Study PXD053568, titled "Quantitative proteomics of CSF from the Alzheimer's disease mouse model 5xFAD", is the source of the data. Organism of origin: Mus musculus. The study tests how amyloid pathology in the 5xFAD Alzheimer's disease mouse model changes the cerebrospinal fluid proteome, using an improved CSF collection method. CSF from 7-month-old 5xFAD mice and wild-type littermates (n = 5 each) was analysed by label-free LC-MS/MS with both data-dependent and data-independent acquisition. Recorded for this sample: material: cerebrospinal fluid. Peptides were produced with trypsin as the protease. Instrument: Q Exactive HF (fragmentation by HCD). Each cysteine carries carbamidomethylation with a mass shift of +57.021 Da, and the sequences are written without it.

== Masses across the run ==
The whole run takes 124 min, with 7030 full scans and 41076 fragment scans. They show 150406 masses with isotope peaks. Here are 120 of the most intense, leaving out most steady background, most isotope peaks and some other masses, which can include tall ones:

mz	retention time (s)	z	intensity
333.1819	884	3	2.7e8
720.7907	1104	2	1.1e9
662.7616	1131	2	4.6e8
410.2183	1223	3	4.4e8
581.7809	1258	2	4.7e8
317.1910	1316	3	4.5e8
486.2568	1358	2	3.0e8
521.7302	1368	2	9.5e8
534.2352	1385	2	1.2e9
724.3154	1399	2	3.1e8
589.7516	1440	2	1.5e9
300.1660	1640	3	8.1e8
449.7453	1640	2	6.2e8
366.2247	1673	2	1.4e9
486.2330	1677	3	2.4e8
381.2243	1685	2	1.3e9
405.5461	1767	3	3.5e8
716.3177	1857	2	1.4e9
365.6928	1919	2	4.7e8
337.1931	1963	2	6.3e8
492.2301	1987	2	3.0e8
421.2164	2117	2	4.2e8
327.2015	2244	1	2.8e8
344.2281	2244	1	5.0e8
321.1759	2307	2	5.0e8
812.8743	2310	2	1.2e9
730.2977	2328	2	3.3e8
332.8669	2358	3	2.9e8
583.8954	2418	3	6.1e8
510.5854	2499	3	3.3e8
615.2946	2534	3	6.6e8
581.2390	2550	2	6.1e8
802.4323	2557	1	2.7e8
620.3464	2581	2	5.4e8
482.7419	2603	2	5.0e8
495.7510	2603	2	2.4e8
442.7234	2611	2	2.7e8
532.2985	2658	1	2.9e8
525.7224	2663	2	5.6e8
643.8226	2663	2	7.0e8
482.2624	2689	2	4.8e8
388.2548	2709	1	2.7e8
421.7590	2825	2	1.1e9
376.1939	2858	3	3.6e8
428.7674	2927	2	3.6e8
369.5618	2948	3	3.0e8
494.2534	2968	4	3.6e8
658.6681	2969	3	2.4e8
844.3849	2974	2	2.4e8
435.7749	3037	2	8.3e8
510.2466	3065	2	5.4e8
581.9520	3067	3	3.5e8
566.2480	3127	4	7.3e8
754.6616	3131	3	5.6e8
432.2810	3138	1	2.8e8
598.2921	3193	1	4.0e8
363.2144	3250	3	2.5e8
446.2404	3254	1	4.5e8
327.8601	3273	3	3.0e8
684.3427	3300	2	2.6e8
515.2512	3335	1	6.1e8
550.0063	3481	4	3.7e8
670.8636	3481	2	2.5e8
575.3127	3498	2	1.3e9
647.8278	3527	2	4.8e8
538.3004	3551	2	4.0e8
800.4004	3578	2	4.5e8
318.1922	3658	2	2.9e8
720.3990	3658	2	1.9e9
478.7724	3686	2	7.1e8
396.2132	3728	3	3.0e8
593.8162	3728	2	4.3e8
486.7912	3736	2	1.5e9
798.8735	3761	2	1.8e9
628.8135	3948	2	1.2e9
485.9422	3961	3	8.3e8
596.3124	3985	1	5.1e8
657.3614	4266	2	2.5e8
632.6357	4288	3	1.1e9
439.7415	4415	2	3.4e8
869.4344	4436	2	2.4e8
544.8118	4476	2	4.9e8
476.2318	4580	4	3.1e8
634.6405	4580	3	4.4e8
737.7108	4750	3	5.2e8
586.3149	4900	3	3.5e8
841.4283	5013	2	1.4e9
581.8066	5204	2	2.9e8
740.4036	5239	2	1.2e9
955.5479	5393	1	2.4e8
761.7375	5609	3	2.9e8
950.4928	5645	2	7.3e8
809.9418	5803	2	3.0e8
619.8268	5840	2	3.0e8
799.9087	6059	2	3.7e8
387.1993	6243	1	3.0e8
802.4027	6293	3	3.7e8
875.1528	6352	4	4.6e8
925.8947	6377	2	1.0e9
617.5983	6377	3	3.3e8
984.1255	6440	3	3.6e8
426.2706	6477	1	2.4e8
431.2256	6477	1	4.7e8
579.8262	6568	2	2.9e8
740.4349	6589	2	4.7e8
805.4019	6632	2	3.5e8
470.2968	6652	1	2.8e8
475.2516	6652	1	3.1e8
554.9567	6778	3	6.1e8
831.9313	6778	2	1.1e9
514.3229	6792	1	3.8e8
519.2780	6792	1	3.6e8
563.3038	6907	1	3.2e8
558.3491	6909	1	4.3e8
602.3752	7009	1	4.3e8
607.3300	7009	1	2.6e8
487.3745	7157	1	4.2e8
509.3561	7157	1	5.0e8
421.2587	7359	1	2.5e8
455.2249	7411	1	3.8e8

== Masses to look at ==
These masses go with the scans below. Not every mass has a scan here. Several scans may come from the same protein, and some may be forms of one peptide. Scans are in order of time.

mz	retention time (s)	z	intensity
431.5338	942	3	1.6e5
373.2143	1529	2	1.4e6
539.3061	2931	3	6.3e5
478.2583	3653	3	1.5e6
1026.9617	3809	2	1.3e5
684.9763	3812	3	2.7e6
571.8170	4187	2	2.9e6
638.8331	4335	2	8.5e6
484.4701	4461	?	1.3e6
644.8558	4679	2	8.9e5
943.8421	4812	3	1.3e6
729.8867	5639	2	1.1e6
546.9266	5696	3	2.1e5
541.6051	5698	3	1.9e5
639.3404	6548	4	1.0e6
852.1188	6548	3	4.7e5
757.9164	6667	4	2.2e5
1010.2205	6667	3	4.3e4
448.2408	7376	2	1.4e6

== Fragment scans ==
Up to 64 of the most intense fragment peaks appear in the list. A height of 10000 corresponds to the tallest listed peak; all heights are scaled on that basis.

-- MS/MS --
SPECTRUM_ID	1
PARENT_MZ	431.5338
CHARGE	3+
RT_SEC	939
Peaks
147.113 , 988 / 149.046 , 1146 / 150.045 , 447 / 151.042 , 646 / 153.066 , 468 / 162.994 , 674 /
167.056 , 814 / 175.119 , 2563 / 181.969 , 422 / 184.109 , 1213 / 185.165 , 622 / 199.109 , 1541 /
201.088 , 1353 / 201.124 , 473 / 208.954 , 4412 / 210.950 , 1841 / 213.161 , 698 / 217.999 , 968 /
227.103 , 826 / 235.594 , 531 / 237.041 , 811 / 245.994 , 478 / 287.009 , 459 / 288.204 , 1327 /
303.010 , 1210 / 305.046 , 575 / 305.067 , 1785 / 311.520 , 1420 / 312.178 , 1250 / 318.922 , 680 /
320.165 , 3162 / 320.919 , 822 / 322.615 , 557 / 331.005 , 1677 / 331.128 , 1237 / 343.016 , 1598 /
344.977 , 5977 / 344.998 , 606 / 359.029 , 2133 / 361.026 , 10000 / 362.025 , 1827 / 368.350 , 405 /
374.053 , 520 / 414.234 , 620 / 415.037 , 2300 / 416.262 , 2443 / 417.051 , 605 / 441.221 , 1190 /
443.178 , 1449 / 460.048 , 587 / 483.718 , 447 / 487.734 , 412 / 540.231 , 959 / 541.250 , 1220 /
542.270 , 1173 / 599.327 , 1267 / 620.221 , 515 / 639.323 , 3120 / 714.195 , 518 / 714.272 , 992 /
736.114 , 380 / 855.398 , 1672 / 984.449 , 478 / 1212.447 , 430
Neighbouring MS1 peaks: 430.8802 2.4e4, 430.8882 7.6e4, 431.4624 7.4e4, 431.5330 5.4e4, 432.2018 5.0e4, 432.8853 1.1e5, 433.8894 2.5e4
Interpretation: NPPETDPTEHR - 0.99
From: a variant or close relative of Carboxylesterase 1C (Ces1c, P23953)
Matched peaks:
y5++	320.165
y5	639.323
y1	175.119
y7	855.398
int(PETD)	443.178
y2	312.178
y9++	541.250
a2	184.109
y3	441.221
y4	542.270
int(PPETD)	540.231
y8	984.449
y8-H2O++	483.718

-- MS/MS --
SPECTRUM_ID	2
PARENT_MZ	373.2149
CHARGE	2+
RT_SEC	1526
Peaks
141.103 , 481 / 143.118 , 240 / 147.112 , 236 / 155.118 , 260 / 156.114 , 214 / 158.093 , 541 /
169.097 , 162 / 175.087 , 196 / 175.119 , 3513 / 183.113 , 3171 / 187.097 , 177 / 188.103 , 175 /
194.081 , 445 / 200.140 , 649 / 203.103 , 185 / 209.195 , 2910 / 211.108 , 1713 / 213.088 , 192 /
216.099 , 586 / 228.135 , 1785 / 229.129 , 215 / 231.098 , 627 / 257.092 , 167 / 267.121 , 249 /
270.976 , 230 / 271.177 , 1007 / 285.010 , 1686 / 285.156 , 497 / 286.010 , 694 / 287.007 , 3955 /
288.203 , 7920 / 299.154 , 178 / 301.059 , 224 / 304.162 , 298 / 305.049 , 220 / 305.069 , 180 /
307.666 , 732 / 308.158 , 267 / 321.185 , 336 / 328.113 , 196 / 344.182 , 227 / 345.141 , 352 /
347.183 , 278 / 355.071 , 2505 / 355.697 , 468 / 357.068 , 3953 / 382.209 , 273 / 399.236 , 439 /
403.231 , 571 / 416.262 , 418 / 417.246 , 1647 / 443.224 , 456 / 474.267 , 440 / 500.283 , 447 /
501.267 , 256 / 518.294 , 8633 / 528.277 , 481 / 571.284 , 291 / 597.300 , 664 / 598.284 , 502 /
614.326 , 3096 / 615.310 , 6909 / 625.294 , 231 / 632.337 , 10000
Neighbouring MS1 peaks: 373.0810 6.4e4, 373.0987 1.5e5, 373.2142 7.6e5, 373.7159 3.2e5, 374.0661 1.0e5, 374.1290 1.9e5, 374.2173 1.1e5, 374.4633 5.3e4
Interpretation: INTNVGK - 0.98
From: Carboxylesterase 1C (Ces1c, P23953)
Matched peaks:
y6	632.337
y5	518.294
y6-NH3	615.310
y6-H2O	614.326
b2	228.135
b2-NH3	211.108
y4	417.246
y6-H2O++	307.666
a2	200.140
int(NT)	216.099
b4	443.224
y5-H2O	500.283
y4-H2O	399.236
y6-NH3++	308.158
y5-NH3	501.267
y1	147.112
int(NT-CO)	188.103

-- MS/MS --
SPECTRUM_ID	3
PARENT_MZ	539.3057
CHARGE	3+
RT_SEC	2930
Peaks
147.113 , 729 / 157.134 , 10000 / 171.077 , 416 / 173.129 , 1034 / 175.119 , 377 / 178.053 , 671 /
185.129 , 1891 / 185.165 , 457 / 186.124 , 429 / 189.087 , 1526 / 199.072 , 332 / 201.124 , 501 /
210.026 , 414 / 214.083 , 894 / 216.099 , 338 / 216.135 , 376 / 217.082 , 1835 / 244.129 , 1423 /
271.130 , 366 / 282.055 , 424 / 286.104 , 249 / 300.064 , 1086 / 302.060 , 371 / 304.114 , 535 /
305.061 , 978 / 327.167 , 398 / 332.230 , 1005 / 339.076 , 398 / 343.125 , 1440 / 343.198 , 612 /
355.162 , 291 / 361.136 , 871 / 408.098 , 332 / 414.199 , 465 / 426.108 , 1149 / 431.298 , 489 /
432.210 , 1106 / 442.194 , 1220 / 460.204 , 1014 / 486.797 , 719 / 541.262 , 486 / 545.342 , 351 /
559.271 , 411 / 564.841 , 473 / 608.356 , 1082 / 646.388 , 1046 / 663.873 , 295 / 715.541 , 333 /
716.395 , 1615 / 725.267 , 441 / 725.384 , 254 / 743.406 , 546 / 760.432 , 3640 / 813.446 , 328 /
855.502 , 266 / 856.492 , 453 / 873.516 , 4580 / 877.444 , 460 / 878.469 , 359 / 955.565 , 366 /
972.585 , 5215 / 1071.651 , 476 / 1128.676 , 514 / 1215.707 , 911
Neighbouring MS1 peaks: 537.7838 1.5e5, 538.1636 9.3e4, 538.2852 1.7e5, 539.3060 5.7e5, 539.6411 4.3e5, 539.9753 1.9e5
Interpretation: AISESGVVINTNVGKK - 0.99
From: Carboxylesterase 1C (Ces1c, P23953)
Matched peaks:
a2	157.134
y9	972.585
y8	873.516
y7	760.432
b2	185.129
int(SE)	217.082
y14++	716.395
int(SE-CO)	189.087
int(SGV)	244.129
y12++	608.356
y6	646.388
int(IS-CO)	173.129
y3	332.230
y12	1215.707
int(SESG)	361.136
y1	147.113
y9++	486.797
int(SGVV)	343.198
int(SES)	304.114
y11	1128.676
int(IS)	201.124
y4	431.298
y10	1071.651
y11++	564.841
int(GK)	186.124
y9-NH3	955.565
y5	545.342
int(NT)	216.099
int(SE-H2O)	199.072
y13-H2O++	663.873
y8-H2O	855.502
b8-H2O	725.384
int(SES-H2O)	286.104

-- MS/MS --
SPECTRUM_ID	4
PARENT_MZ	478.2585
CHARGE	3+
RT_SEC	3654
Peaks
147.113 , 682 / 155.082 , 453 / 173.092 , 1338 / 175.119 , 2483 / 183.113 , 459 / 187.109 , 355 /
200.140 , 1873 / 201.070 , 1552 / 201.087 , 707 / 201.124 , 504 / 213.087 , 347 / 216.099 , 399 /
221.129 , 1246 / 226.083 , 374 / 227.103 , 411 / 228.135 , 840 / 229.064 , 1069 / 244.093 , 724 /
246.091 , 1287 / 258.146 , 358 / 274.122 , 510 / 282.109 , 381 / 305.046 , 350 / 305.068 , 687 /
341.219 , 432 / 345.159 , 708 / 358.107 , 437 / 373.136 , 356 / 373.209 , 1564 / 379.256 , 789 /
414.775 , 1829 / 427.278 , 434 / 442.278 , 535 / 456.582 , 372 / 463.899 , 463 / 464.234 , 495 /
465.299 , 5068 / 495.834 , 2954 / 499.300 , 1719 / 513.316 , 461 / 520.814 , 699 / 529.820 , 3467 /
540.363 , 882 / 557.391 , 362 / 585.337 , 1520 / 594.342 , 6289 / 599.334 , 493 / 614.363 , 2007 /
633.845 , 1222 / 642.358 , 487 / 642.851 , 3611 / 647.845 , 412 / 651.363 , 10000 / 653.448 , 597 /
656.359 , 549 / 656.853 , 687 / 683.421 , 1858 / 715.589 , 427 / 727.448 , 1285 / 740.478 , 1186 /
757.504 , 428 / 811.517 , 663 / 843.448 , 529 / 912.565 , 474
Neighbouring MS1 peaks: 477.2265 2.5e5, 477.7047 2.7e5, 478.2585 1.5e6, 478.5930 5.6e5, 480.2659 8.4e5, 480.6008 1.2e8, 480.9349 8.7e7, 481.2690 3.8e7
Interpretation: MNEETASLLLRR - 0.99
From: Carboxylesterase 1C (Ces1c, P23953)
Matched peaks:
y11++	651.363
y10++	594.342
y8++	465.299
y11-NH3++	642.851
y9++	529.820
y1	175.119
y7++	414.775
int(TASL)	373.209
y10-H2O++	585.337
int(TA)	173.092
b2	246.091
y6-NH3	740.478
b2-NH3	229.064
y4-NH3	540.363
y6++	379.256
int(NE)	244.093
y9-H2O++	520.814
y7-NH3	811.517
y5-NH3	653.448
int(SL)	201.124
y11-H2O++	642.358
y8-NH3	912.565
int(SL-H2O)	183.113
int(TA-H2O)	155.082
b3-NH3	358.107
y3-NH3	427.278
y6	757.504
int(NE-CO)	216.099
int(NE-H2O)	226.083
y4	557.391
int(NEE)	373.136
Looks chimeric with: NLITAVAPR, charge 2, m/z 477.79; its peaks: b2 228.135, b3 341.219, y4 442.278, y5 513.316, y6 614.363, y7 727.448

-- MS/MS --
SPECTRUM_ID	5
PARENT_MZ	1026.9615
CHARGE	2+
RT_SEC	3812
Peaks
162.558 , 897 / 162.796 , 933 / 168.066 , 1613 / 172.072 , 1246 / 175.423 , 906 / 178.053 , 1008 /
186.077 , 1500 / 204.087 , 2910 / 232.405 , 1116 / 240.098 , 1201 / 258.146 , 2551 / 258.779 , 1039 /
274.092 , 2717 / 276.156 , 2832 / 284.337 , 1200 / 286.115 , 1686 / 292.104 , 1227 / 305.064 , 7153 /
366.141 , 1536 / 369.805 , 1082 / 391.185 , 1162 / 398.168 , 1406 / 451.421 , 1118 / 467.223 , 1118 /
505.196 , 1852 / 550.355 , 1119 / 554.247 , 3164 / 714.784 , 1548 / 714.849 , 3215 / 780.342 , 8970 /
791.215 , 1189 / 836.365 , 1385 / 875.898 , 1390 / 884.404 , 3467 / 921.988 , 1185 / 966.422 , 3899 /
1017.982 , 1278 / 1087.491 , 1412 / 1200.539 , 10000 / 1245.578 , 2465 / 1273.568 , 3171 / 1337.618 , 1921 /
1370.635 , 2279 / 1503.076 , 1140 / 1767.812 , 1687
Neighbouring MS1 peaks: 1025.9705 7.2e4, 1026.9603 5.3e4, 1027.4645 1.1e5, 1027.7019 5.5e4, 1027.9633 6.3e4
Interpretation: NGNPNGEGLPHWPEYDEK - 0.99
From: a variant or close relative of Carboxylesterase 1C (Ces1c, P23953)
Matched peaks:
y9	1200.539
y6	780.342
y7	966.422
y15++	884.404
b12	1273.568
y4	554.247
y2	276.156
y2-H2O	258.146
a12	1245.578
b13	1370.635
int(PEYD)	505.196
y15	1767.812
b3	286.115
b4-NH3	366.141
b11	1087.491
int(PNGE)	398.168
y15-NH3++	875.898
b2	172.072
y3	391.185

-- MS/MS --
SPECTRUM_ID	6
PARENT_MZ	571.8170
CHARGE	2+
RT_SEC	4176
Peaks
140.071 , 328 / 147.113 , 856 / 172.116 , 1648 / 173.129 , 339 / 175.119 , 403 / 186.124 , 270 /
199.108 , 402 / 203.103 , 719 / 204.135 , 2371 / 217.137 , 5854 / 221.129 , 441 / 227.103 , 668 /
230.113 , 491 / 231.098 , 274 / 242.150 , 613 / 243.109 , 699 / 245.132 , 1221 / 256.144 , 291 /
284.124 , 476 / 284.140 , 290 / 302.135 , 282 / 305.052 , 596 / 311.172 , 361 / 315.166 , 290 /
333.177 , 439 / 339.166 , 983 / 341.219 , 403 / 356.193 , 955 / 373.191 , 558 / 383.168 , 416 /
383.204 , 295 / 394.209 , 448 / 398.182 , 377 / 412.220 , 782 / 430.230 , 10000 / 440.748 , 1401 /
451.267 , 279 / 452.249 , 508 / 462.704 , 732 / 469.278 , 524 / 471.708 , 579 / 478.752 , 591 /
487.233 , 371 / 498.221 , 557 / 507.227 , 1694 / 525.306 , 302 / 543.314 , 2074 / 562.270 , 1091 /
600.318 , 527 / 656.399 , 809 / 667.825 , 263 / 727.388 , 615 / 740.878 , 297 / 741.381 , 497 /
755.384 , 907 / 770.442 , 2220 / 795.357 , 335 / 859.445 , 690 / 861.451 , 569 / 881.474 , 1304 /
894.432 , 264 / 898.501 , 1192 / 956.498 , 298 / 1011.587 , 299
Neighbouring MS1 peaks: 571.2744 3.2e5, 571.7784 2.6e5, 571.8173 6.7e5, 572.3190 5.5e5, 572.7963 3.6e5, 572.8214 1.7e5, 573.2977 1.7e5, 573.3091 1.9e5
Interpretation: MLQNLLPEGK - 0.99
From: Carboxylesterase 1C (Ces1c, P23953)
Matched peaks:
y4	430.230
a2	217.137
y2	204.135
y7	770.442
y5	543.314
y8-H2O++	440.748
y8-NH3	881.474
b2	245.132
y8	898.501
int(LQN)	356.193
y1	147.113
y6	656.399
y4-H2O	412.220
int(QN)	243.109
int(PE)	227.103
int(LQ)	242.150
b3	373.191
b5	600.318
int(LQNL)	469.278
int(PEG)	284.124
y3	333.177
int(NLL)	341.219
int(PE-CO)	199.108
b4	487.233
y5-H2O	525.306
y9	1011.587
y3-H2O	315.166
y2-H2O	186.124

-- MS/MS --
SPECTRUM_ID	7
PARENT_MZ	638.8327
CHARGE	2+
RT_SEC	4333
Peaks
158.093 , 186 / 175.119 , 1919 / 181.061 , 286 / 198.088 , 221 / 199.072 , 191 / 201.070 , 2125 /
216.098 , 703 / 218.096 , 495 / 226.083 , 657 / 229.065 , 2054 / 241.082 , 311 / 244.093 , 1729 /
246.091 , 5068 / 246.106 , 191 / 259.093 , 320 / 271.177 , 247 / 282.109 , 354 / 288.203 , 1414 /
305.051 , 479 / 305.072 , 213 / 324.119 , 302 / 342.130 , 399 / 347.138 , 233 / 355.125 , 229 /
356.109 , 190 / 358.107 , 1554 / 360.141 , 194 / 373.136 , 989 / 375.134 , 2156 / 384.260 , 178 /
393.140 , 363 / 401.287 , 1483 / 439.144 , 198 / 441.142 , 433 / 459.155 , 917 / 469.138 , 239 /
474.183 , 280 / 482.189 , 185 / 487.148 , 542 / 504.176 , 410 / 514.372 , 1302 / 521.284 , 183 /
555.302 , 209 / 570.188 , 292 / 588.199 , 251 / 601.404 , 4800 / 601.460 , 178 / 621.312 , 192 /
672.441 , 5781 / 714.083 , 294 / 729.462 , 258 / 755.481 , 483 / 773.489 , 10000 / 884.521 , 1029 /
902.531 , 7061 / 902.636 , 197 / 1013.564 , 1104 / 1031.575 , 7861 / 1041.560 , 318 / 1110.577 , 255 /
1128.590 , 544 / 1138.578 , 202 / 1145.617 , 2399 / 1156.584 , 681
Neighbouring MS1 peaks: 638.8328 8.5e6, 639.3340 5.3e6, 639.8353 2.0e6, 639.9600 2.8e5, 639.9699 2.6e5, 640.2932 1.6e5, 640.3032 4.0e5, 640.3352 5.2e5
Compared with scan 4, this peptide measures about 156.10 Da lighter. Shared peaks include that scan's b2 and y1. Shifted by that mass: scan 4's y4 to 401.287 (y3 here), y6 to 601.404 (y5 here).
Interpretation: MNEETASLLLR - 0.99
From: Carboxylesterase 1C (Ces1c, P23953)
Matched peaks:
y7	773.489
y9	1031.575
y8	902.531
y6	672.441
b2	246.091
y5	601.404
y10	1145.617
b3	375.134
b2-NH3	229.065
y1	175.119
int(NE)	244.093
b3-NH3	358.107
y3	401.287
y2	288.203
y4	514.372
y9-H2O	1013.564
y8-H2O	884.521
int(NEE)	373.136
int(NE-CO)	216.098
int(NE-H2O)	226.083
y10-NH3	1128.590
b4-NH3	487.148
a2	218.096
y7-H2O	755.481
b4	504.176
int(EET-H2O)	342.130
int(EE)	259.093
int(EE-H2O)	241.082
int(NEET)	474.183
b5-NH3	588.199
y2-NH3	271.177
a3	347.138
int(NEE-H2O)	355.125
int(EET)	360.141
y1-NH3	158.093
y3-NH3	384.260

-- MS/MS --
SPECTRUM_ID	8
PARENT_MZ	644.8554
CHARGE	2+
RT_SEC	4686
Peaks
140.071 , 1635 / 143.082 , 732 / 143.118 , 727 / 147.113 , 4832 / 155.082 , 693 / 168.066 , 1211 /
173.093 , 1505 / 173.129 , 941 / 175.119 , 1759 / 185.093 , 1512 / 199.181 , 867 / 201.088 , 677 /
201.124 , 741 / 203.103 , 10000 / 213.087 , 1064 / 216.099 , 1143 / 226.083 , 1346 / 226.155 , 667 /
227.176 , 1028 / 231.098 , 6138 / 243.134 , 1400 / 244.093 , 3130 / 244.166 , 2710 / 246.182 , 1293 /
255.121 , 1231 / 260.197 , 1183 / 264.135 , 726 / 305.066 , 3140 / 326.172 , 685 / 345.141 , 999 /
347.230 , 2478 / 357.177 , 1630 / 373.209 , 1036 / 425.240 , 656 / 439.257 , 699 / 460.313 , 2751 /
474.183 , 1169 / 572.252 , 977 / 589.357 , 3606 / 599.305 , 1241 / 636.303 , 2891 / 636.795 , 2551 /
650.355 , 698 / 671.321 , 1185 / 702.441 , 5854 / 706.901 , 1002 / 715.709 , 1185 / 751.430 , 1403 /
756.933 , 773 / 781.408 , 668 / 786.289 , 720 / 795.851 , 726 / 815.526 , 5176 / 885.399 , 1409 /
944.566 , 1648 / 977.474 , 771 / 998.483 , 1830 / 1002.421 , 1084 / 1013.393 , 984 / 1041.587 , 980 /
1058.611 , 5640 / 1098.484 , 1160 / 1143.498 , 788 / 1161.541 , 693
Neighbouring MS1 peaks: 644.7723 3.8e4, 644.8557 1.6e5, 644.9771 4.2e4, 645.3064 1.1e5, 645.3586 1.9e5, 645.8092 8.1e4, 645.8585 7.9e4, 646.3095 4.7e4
Interpretation: TENELLEITVK - 0.99
From: a variant or close relative of Carboxylesterase 1C (Ces1c, P23953)
Matched peaks:
a2	203.103
b2	231.098
y6	702.441
y9	1058.611
y7	815.526
y1	147.113
y5	589.357
int(EN)	244.093
y4	460.313
y3	347.230
y8	944.566
int(NEL)	357.177
int(EL)	243.134
int(EN-H2O)	226.083
y2	246.182
b4	474.183
int(EN-CO)	216.099
b2-H2O	213.087
int(LL)	227.176
b3	345.141
y9-NH3	1041.587
int(TV-CO)	173.129
int(LL-CO)	199.181
int(TV)	201.124

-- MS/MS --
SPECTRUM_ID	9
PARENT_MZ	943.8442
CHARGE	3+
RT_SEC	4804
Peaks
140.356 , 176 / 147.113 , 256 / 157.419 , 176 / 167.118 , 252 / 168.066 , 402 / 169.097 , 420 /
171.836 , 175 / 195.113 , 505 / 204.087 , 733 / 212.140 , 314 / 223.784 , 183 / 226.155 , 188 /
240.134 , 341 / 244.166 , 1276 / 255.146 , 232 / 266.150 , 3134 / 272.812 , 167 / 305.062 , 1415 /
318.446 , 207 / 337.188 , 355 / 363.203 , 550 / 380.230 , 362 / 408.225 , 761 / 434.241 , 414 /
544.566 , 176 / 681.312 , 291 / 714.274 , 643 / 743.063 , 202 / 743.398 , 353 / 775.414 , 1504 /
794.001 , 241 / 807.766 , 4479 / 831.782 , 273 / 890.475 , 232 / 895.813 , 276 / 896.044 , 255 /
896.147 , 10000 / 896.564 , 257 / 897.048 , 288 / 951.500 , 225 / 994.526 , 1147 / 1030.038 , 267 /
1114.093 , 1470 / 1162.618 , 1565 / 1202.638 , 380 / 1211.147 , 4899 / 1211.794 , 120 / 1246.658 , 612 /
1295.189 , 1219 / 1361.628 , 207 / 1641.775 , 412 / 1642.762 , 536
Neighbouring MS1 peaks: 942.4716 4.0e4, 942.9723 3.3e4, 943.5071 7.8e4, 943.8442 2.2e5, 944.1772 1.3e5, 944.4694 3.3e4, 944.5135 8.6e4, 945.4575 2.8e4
Interpretation: AAPPAPPPAAPASCLLGASGGPRPQPGLPR via the M+1 peak - 0.60 or something else - 0.40
From: InaF motif containing 1 (Inafm1, E9PV59), if the peptide is right
Matched peaks:
y28+++	896.147
y25++	1211.147
int(APP)	266.150
y24++	1162.618
y23++	1114.093
y27++	1295.189
y20++	994.526
b5	408.225
y26++	1246.658
int(PPAP)	363.203
int(PPPAA)	434.241
y25-NH3++	1202.638
a5	380.230
b4	337.188
b3	240.134
a3	212.140
y21++	1030.038
y2-NH3	255.146

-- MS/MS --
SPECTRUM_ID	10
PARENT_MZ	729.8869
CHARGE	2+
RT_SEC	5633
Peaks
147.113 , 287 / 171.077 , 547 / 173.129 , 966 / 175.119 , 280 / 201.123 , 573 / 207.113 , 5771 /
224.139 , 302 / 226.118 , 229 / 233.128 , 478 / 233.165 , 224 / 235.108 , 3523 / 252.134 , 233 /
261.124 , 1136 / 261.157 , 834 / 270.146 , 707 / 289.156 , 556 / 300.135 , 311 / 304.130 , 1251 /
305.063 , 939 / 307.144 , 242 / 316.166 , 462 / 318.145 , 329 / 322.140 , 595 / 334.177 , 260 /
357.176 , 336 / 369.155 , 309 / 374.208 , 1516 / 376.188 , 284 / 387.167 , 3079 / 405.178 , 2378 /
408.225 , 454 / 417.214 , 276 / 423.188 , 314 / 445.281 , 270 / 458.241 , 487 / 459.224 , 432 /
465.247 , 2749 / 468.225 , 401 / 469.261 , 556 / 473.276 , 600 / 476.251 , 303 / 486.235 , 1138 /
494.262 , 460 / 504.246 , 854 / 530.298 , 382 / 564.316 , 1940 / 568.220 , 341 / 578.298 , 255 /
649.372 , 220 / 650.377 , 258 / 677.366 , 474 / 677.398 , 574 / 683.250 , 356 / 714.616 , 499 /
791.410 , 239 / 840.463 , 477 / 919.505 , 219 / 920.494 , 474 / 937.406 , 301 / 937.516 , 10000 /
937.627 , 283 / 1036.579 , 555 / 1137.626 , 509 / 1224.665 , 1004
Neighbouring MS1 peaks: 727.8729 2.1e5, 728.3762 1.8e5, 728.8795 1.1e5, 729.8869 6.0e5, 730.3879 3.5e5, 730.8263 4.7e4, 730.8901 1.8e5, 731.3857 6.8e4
Interpretation: SFSTVPYIVGFNK - 0.99
From: a variant or close relative of Carboxylesterase 1C (Ces1c, P23953)
Matched peaks:
y8	937.516
a2	207.113
b2	235.108
y4	465.247
b4-H2O	405.178
y5	564.316
int(PYI)	374.208
b3-H2O	304.130
int(PY)	261.124
y11	1224.665
int(TV-CO)	173.129
b5-H2O	504.246
y2	261.157
int(VPYI)	473.276
b3	322.140
y6	677.398
int(TV)	201.123
y8++	469.261
y9	1036.579
y10	1137.626
int(PY-CO)	233.128
y7	840.463
y8-NH3	920.494
y12-H2O++	677.366
y3	408.225
int(PYIVG)	530.298
b4	423.188
y1	147.113

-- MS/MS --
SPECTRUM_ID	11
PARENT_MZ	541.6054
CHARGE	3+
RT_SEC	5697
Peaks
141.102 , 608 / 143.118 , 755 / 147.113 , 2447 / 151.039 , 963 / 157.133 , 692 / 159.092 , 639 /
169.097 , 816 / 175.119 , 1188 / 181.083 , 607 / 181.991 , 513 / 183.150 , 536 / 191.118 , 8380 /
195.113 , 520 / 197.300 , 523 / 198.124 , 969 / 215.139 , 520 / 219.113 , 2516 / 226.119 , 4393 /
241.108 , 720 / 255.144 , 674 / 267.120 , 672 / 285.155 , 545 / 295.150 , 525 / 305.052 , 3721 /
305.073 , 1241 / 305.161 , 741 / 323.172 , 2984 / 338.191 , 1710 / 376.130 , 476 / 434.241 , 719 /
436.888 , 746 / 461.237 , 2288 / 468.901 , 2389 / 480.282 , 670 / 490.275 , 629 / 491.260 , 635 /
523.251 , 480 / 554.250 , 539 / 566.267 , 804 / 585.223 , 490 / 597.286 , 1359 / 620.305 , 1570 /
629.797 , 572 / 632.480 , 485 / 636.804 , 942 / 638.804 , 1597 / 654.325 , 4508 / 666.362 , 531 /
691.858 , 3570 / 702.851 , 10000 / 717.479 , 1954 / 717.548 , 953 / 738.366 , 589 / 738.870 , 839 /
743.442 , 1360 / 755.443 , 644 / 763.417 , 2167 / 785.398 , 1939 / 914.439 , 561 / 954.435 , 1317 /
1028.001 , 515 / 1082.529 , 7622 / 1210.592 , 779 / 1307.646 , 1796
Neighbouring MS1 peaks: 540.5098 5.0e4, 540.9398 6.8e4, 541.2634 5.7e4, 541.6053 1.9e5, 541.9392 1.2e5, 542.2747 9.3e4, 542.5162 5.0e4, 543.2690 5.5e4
Interpretation: FAPPQPAEPWSFVK with a sodium ion in place of a proton (+21.982 Da) (unlocalised) - 0.90
From: Carboxylesterase 1C (Ces1c, P23953) (or a close relative)
Matched peaks:
y12++	702.851
a2	191.118
y9	1082.529
y11++	654.325
int(PQ)	226.119
int(PPQ)	323.172
b2	219.113
y1	147.113
y12+++	468.901
y6	763.417
y11	1307.646
y10-NH3++	597.286
int(PQ-CO)	198.124
y13++ iso1	738.870
int(AP)	169.097
y10	1210.592
y4	480.282
immonium W	159.092
int(PPQPA)	491.260
int(AP-CO)	141.102
y13++	738.366
y7	914.439
y5	666.362
int(PP)	195.113

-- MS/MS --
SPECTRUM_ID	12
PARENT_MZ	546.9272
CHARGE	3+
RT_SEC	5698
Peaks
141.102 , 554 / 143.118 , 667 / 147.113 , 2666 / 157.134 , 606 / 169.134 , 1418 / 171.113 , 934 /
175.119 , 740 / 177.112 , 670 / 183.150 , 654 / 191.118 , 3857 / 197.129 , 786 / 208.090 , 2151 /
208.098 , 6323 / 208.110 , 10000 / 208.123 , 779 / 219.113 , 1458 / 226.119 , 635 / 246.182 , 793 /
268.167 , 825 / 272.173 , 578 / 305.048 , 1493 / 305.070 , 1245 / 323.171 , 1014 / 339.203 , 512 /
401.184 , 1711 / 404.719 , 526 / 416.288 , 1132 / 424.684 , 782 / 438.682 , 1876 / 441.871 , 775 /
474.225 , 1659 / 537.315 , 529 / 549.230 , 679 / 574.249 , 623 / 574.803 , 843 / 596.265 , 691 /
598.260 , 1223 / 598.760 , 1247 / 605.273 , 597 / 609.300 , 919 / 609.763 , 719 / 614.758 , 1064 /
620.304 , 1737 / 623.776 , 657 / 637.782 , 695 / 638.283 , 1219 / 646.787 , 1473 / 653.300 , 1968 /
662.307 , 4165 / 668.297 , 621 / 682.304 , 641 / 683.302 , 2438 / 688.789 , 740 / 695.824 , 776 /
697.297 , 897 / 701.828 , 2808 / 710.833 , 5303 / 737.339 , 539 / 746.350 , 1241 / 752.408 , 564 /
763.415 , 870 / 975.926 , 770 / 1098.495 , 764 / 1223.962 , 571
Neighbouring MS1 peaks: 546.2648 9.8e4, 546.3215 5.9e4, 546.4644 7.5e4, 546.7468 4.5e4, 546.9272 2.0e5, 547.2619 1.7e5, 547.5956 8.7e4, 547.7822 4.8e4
Against scan 11, the neutral mass is about 15.97 Da heavier. The peaks in common include scan 11's b2, y1 and y6. Moved by the same mass, divided by the ion's charge: scan 11's y9 to 1098.495, y11++ to 662.307, y12++ to 710.833, y12+++ to 474.225, y13++ to 746.350.
Interpretation: FAPPQPAEPWSFVK with a calcium ion in place of two protons (+37.947 Da); the site is not settled - 0.90
From: Carboxylesterase 1C (Ces1c, P23953) (or a close relative)
Matched peaks:
y12++	710.833
y11++	662.307
a2	191.118
y12-H2O++	701.828
y1	147.113
y11-H2O++	653.300
y12+++	474.225
b2	219.113
y13++	746.350
int(PPQ)	323.171
y6	763.415
y2	246.182
y3++	197.129
y11+++	441.871
y9	1098.495
y10-NH3++	605.273

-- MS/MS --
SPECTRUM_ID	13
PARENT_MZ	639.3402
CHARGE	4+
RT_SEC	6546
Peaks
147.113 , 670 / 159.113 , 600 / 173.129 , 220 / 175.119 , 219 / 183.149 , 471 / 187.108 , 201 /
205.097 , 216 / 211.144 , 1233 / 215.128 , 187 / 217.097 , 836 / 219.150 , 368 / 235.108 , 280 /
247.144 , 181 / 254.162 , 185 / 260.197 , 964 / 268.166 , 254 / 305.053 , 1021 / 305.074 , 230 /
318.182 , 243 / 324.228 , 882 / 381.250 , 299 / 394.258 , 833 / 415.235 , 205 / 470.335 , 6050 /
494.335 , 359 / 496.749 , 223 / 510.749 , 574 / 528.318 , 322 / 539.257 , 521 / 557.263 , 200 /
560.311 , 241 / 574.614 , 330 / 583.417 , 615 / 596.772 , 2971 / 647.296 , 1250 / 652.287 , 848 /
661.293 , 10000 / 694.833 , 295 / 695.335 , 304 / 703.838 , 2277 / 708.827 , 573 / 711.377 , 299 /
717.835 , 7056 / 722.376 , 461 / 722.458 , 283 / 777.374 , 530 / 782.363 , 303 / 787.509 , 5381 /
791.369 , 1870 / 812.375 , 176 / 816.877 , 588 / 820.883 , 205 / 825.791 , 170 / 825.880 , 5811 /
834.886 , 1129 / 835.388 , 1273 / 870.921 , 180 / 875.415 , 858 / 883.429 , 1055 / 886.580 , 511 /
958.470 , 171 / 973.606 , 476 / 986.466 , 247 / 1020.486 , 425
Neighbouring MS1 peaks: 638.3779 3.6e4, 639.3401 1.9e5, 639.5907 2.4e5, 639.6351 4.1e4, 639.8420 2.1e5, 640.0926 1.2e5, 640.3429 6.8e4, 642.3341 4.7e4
Interpretation: RPQTVEGDHGDEIFSVFGIPLLK - 0.99
From: a variant or close relative of Carboxylesterase 1C (Ces1c, P23953)
Matched peaks:
b12++	661.293
b13++	717.835
y4	470.335
b15-H2O++	825.880
y7	787.509
b11++	596.772
b14++	791.369
b15++ iso1	835.388
int(IP)	211.144
b15++	834.886
b8	883.429
y2	260.197
int(IPL)	324.228
b16-H2O++	875.415
b12-H2O++	652.287
int(FS-H2O)	217.097
y7++	394.258
y1	147.113
y5	583.417
int(SV-CO)	159.113
b9++	510.749
b13-H2O++	708.827
b10++	539.257
y8	886.580
y9	973.606
int(IP-CO)	183.149
b9	1020.486
int(VF-CO)	219.150
b14-H2O++	782.363
b6	711.377
int(GIPL)	381.250
int(FS)	235.108
int(GIP)	268.166
b18++	986.466
int(FGI)	318.182
int(FG)	205.097
int(FGIP)	415.235
int(SV)	187.108
b2	254.162
int(VF)	247.144

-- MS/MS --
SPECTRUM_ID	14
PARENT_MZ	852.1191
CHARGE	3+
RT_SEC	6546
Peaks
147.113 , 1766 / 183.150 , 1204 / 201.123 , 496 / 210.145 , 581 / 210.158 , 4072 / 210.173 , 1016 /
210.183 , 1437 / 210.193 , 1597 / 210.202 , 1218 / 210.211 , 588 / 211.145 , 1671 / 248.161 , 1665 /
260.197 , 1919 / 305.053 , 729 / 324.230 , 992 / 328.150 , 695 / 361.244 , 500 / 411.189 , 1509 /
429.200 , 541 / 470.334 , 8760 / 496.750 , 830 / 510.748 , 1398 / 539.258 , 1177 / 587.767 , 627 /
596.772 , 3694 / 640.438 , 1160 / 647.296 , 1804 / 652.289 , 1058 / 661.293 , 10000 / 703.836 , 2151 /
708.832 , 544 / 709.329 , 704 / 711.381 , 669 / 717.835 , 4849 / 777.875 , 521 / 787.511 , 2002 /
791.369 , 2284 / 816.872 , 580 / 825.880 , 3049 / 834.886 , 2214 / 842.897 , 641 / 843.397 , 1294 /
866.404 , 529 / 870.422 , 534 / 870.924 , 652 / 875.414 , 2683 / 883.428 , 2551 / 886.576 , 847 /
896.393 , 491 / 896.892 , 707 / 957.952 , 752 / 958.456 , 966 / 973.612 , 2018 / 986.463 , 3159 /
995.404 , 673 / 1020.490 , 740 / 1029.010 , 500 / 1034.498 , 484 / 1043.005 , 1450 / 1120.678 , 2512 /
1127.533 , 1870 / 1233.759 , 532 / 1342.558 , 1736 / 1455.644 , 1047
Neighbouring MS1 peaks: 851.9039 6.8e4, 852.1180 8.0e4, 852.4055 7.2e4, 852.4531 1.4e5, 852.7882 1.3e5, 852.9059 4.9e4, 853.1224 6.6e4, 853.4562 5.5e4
Same neutral mass as scan 13, at another charge and at about the same time. Shared peaks include that scan's b15++, b18++, y1, y2, y4, y7, y8 and y9.
Interpretation: RPQTVEGDHGDEIFSVFGIPLLK - 0.99
From: a variant or close relative of Carboxylesterase 1C (Ces1c, P23953)
Matched peaks:
b12++	661.293
y4	470.334
b13++	717.835
b11++	596.772
b18++	986.463
b15-H2O++	825.880
b16-H2O++	875.414
b8	883.428
y10	1120.678
b14++	791.369
b15++	834.886
y9	973.612
y7	787.511
y2	260.197
y1	147.113
int(IP)	211.145
b19++	1043.005
b9++	510.748
int(IP-CO)	183.150
b10++	539.258
y6	640.438
b12-H2O++	652.289
int(IPL)	324.230
b17++ iso1	958.456
y8	886.576
b17++	957.952
b9	1020.490
b13-H2O++ iso1	709.329
b6	711.381
b11-H2O++	587.767
b13-H2O++	708.832
y11	1233.759
b8-NH3	866.404
int(TV)	201.123
b19-NH3++	1034.498

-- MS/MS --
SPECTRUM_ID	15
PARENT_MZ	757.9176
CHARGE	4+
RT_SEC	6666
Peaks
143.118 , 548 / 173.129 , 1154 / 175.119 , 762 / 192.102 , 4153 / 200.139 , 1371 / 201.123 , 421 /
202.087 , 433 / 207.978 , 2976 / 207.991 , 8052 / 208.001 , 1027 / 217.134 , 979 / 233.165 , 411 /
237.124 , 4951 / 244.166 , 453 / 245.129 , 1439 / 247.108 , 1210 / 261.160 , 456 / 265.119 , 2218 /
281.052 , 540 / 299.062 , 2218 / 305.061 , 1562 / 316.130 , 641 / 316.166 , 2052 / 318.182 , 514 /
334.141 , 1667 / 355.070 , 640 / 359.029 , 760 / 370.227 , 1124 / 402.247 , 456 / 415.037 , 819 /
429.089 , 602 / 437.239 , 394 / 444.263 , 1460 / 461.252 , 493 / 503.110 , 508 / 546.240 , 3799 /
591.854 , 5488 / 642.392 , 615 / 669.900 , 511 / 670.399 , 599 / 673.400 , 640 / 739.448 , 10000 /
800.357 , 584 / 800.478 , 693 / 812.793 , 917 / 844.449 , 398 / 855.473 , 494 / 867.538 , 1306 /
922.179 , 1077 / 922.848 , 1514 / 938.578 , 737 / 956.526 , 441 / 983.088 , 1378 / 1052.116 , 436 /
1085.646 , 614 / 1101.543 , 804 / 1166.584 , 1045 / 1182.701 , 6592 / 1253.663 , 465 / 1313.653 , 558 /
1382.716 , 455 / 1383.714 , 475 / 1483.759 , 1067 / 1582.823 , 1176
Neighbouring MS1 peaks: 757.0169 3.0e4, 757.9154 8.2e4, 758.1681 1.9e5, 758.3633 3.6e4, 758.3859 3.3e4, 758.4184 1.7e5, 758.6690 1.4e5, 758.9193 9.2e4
Interpretation: YTSLEGFEHPVAVFLGVPFAKPPLGSLR - 0.90
From: a variant or close relative of Carboxylesterase 1C (Ces1c, P23953)
Matched peaks:
y7	739.448
y11	1182.701
y11++	591.854
a2	237.124
b2	265.119
int(PFA)	316.166
b3-H2O	334.141
int(PFAK)	444.263
int(PF)	245.129
y19++	983.088
int(AK)	200.139
y8	867.538
b2-H2O	247.108
int(SL-CO)	173.129
y7++	370.227
y26+++	922.179
int(PF-CO)	217.134
y1	175.119
y9	938.578
y6	642.392
y10	1085.646
y13++ iso1	670.399
int(AVF)	318.182
y13++	669.900
y24+++	855.473
int(FL)	261.160
int(SL)	201.123
int(FL-CO)	233.165

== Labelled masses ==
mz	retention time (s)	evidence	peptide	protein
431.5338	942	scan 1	NPPETDPTEHR	a variant or close relative of Ces1c
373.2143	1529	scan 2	INTNVGK	Ces1c
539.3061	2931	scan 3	AISESGVVINTNVGKK	Ces1c
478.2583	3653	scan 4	MNEETASLLLRR	Ces1c
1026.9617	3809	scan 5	NGNPNGEGLPHWPEYDEK	a variant or close relative of Ces1c
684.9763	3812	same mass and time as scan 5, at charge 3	NGNPNGEGLPHWPEYDEK	a variant or close relative of Ces1c
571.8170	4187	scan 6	MLQNLLPEGK	Ces1c
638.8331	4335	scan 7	MNEETASLLLR	Ces1c
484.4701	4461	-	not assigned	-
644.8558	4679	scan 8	TENELLEITVK	a variant or close relative of Ces1c
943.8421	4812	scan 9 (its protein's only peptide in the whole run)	AAPPAPPPAAPASCLLGASGGPRPQPGLPR via the M+1 peak (uncertain)	Inafm1, if the peptide is right (rests on one peptide)
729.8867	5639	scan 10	SFSTVPYIVGFNK	a variant or close relative of Ces1c
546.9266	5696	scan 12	FAPPQPAEPWSFVK plus a calcium ion in place of two protons (+37.947 Da), site not determined	Ces1c (or a close relative)
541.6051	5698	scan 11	FAPPQPAEPWSFVK + a sodium ion in place of a proton (+21.982 Da) (site open)	Ces1c (or a close relative)
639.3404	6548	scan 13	RPQTVEGDHGDEIFSVFGIPLLK	a variant or close relative of Ces1c
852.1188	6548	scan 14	RPQTVEGDHGDEIFSVFGIPLLK	a variant or close relative of Ces1c
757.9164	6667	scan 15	YTSLEGFEHPVAVFLGVPFAKPPLGSLR	a variant or close relative of Ces1c
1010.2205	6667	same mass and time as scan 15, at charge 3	YTSLEGFEHPVAVFLGVPFAKPPLGSLR	a variant or close relative of Ces1c
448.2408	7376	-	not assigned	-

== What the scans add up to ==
- Scans 1, 2, 3, 4, 5, 6, 7, 8, 10, 11, 12, 13, 14 and 15: 12 peptides of Carboxylesterase 1C (Ces1c, P23953) or of its close relatives.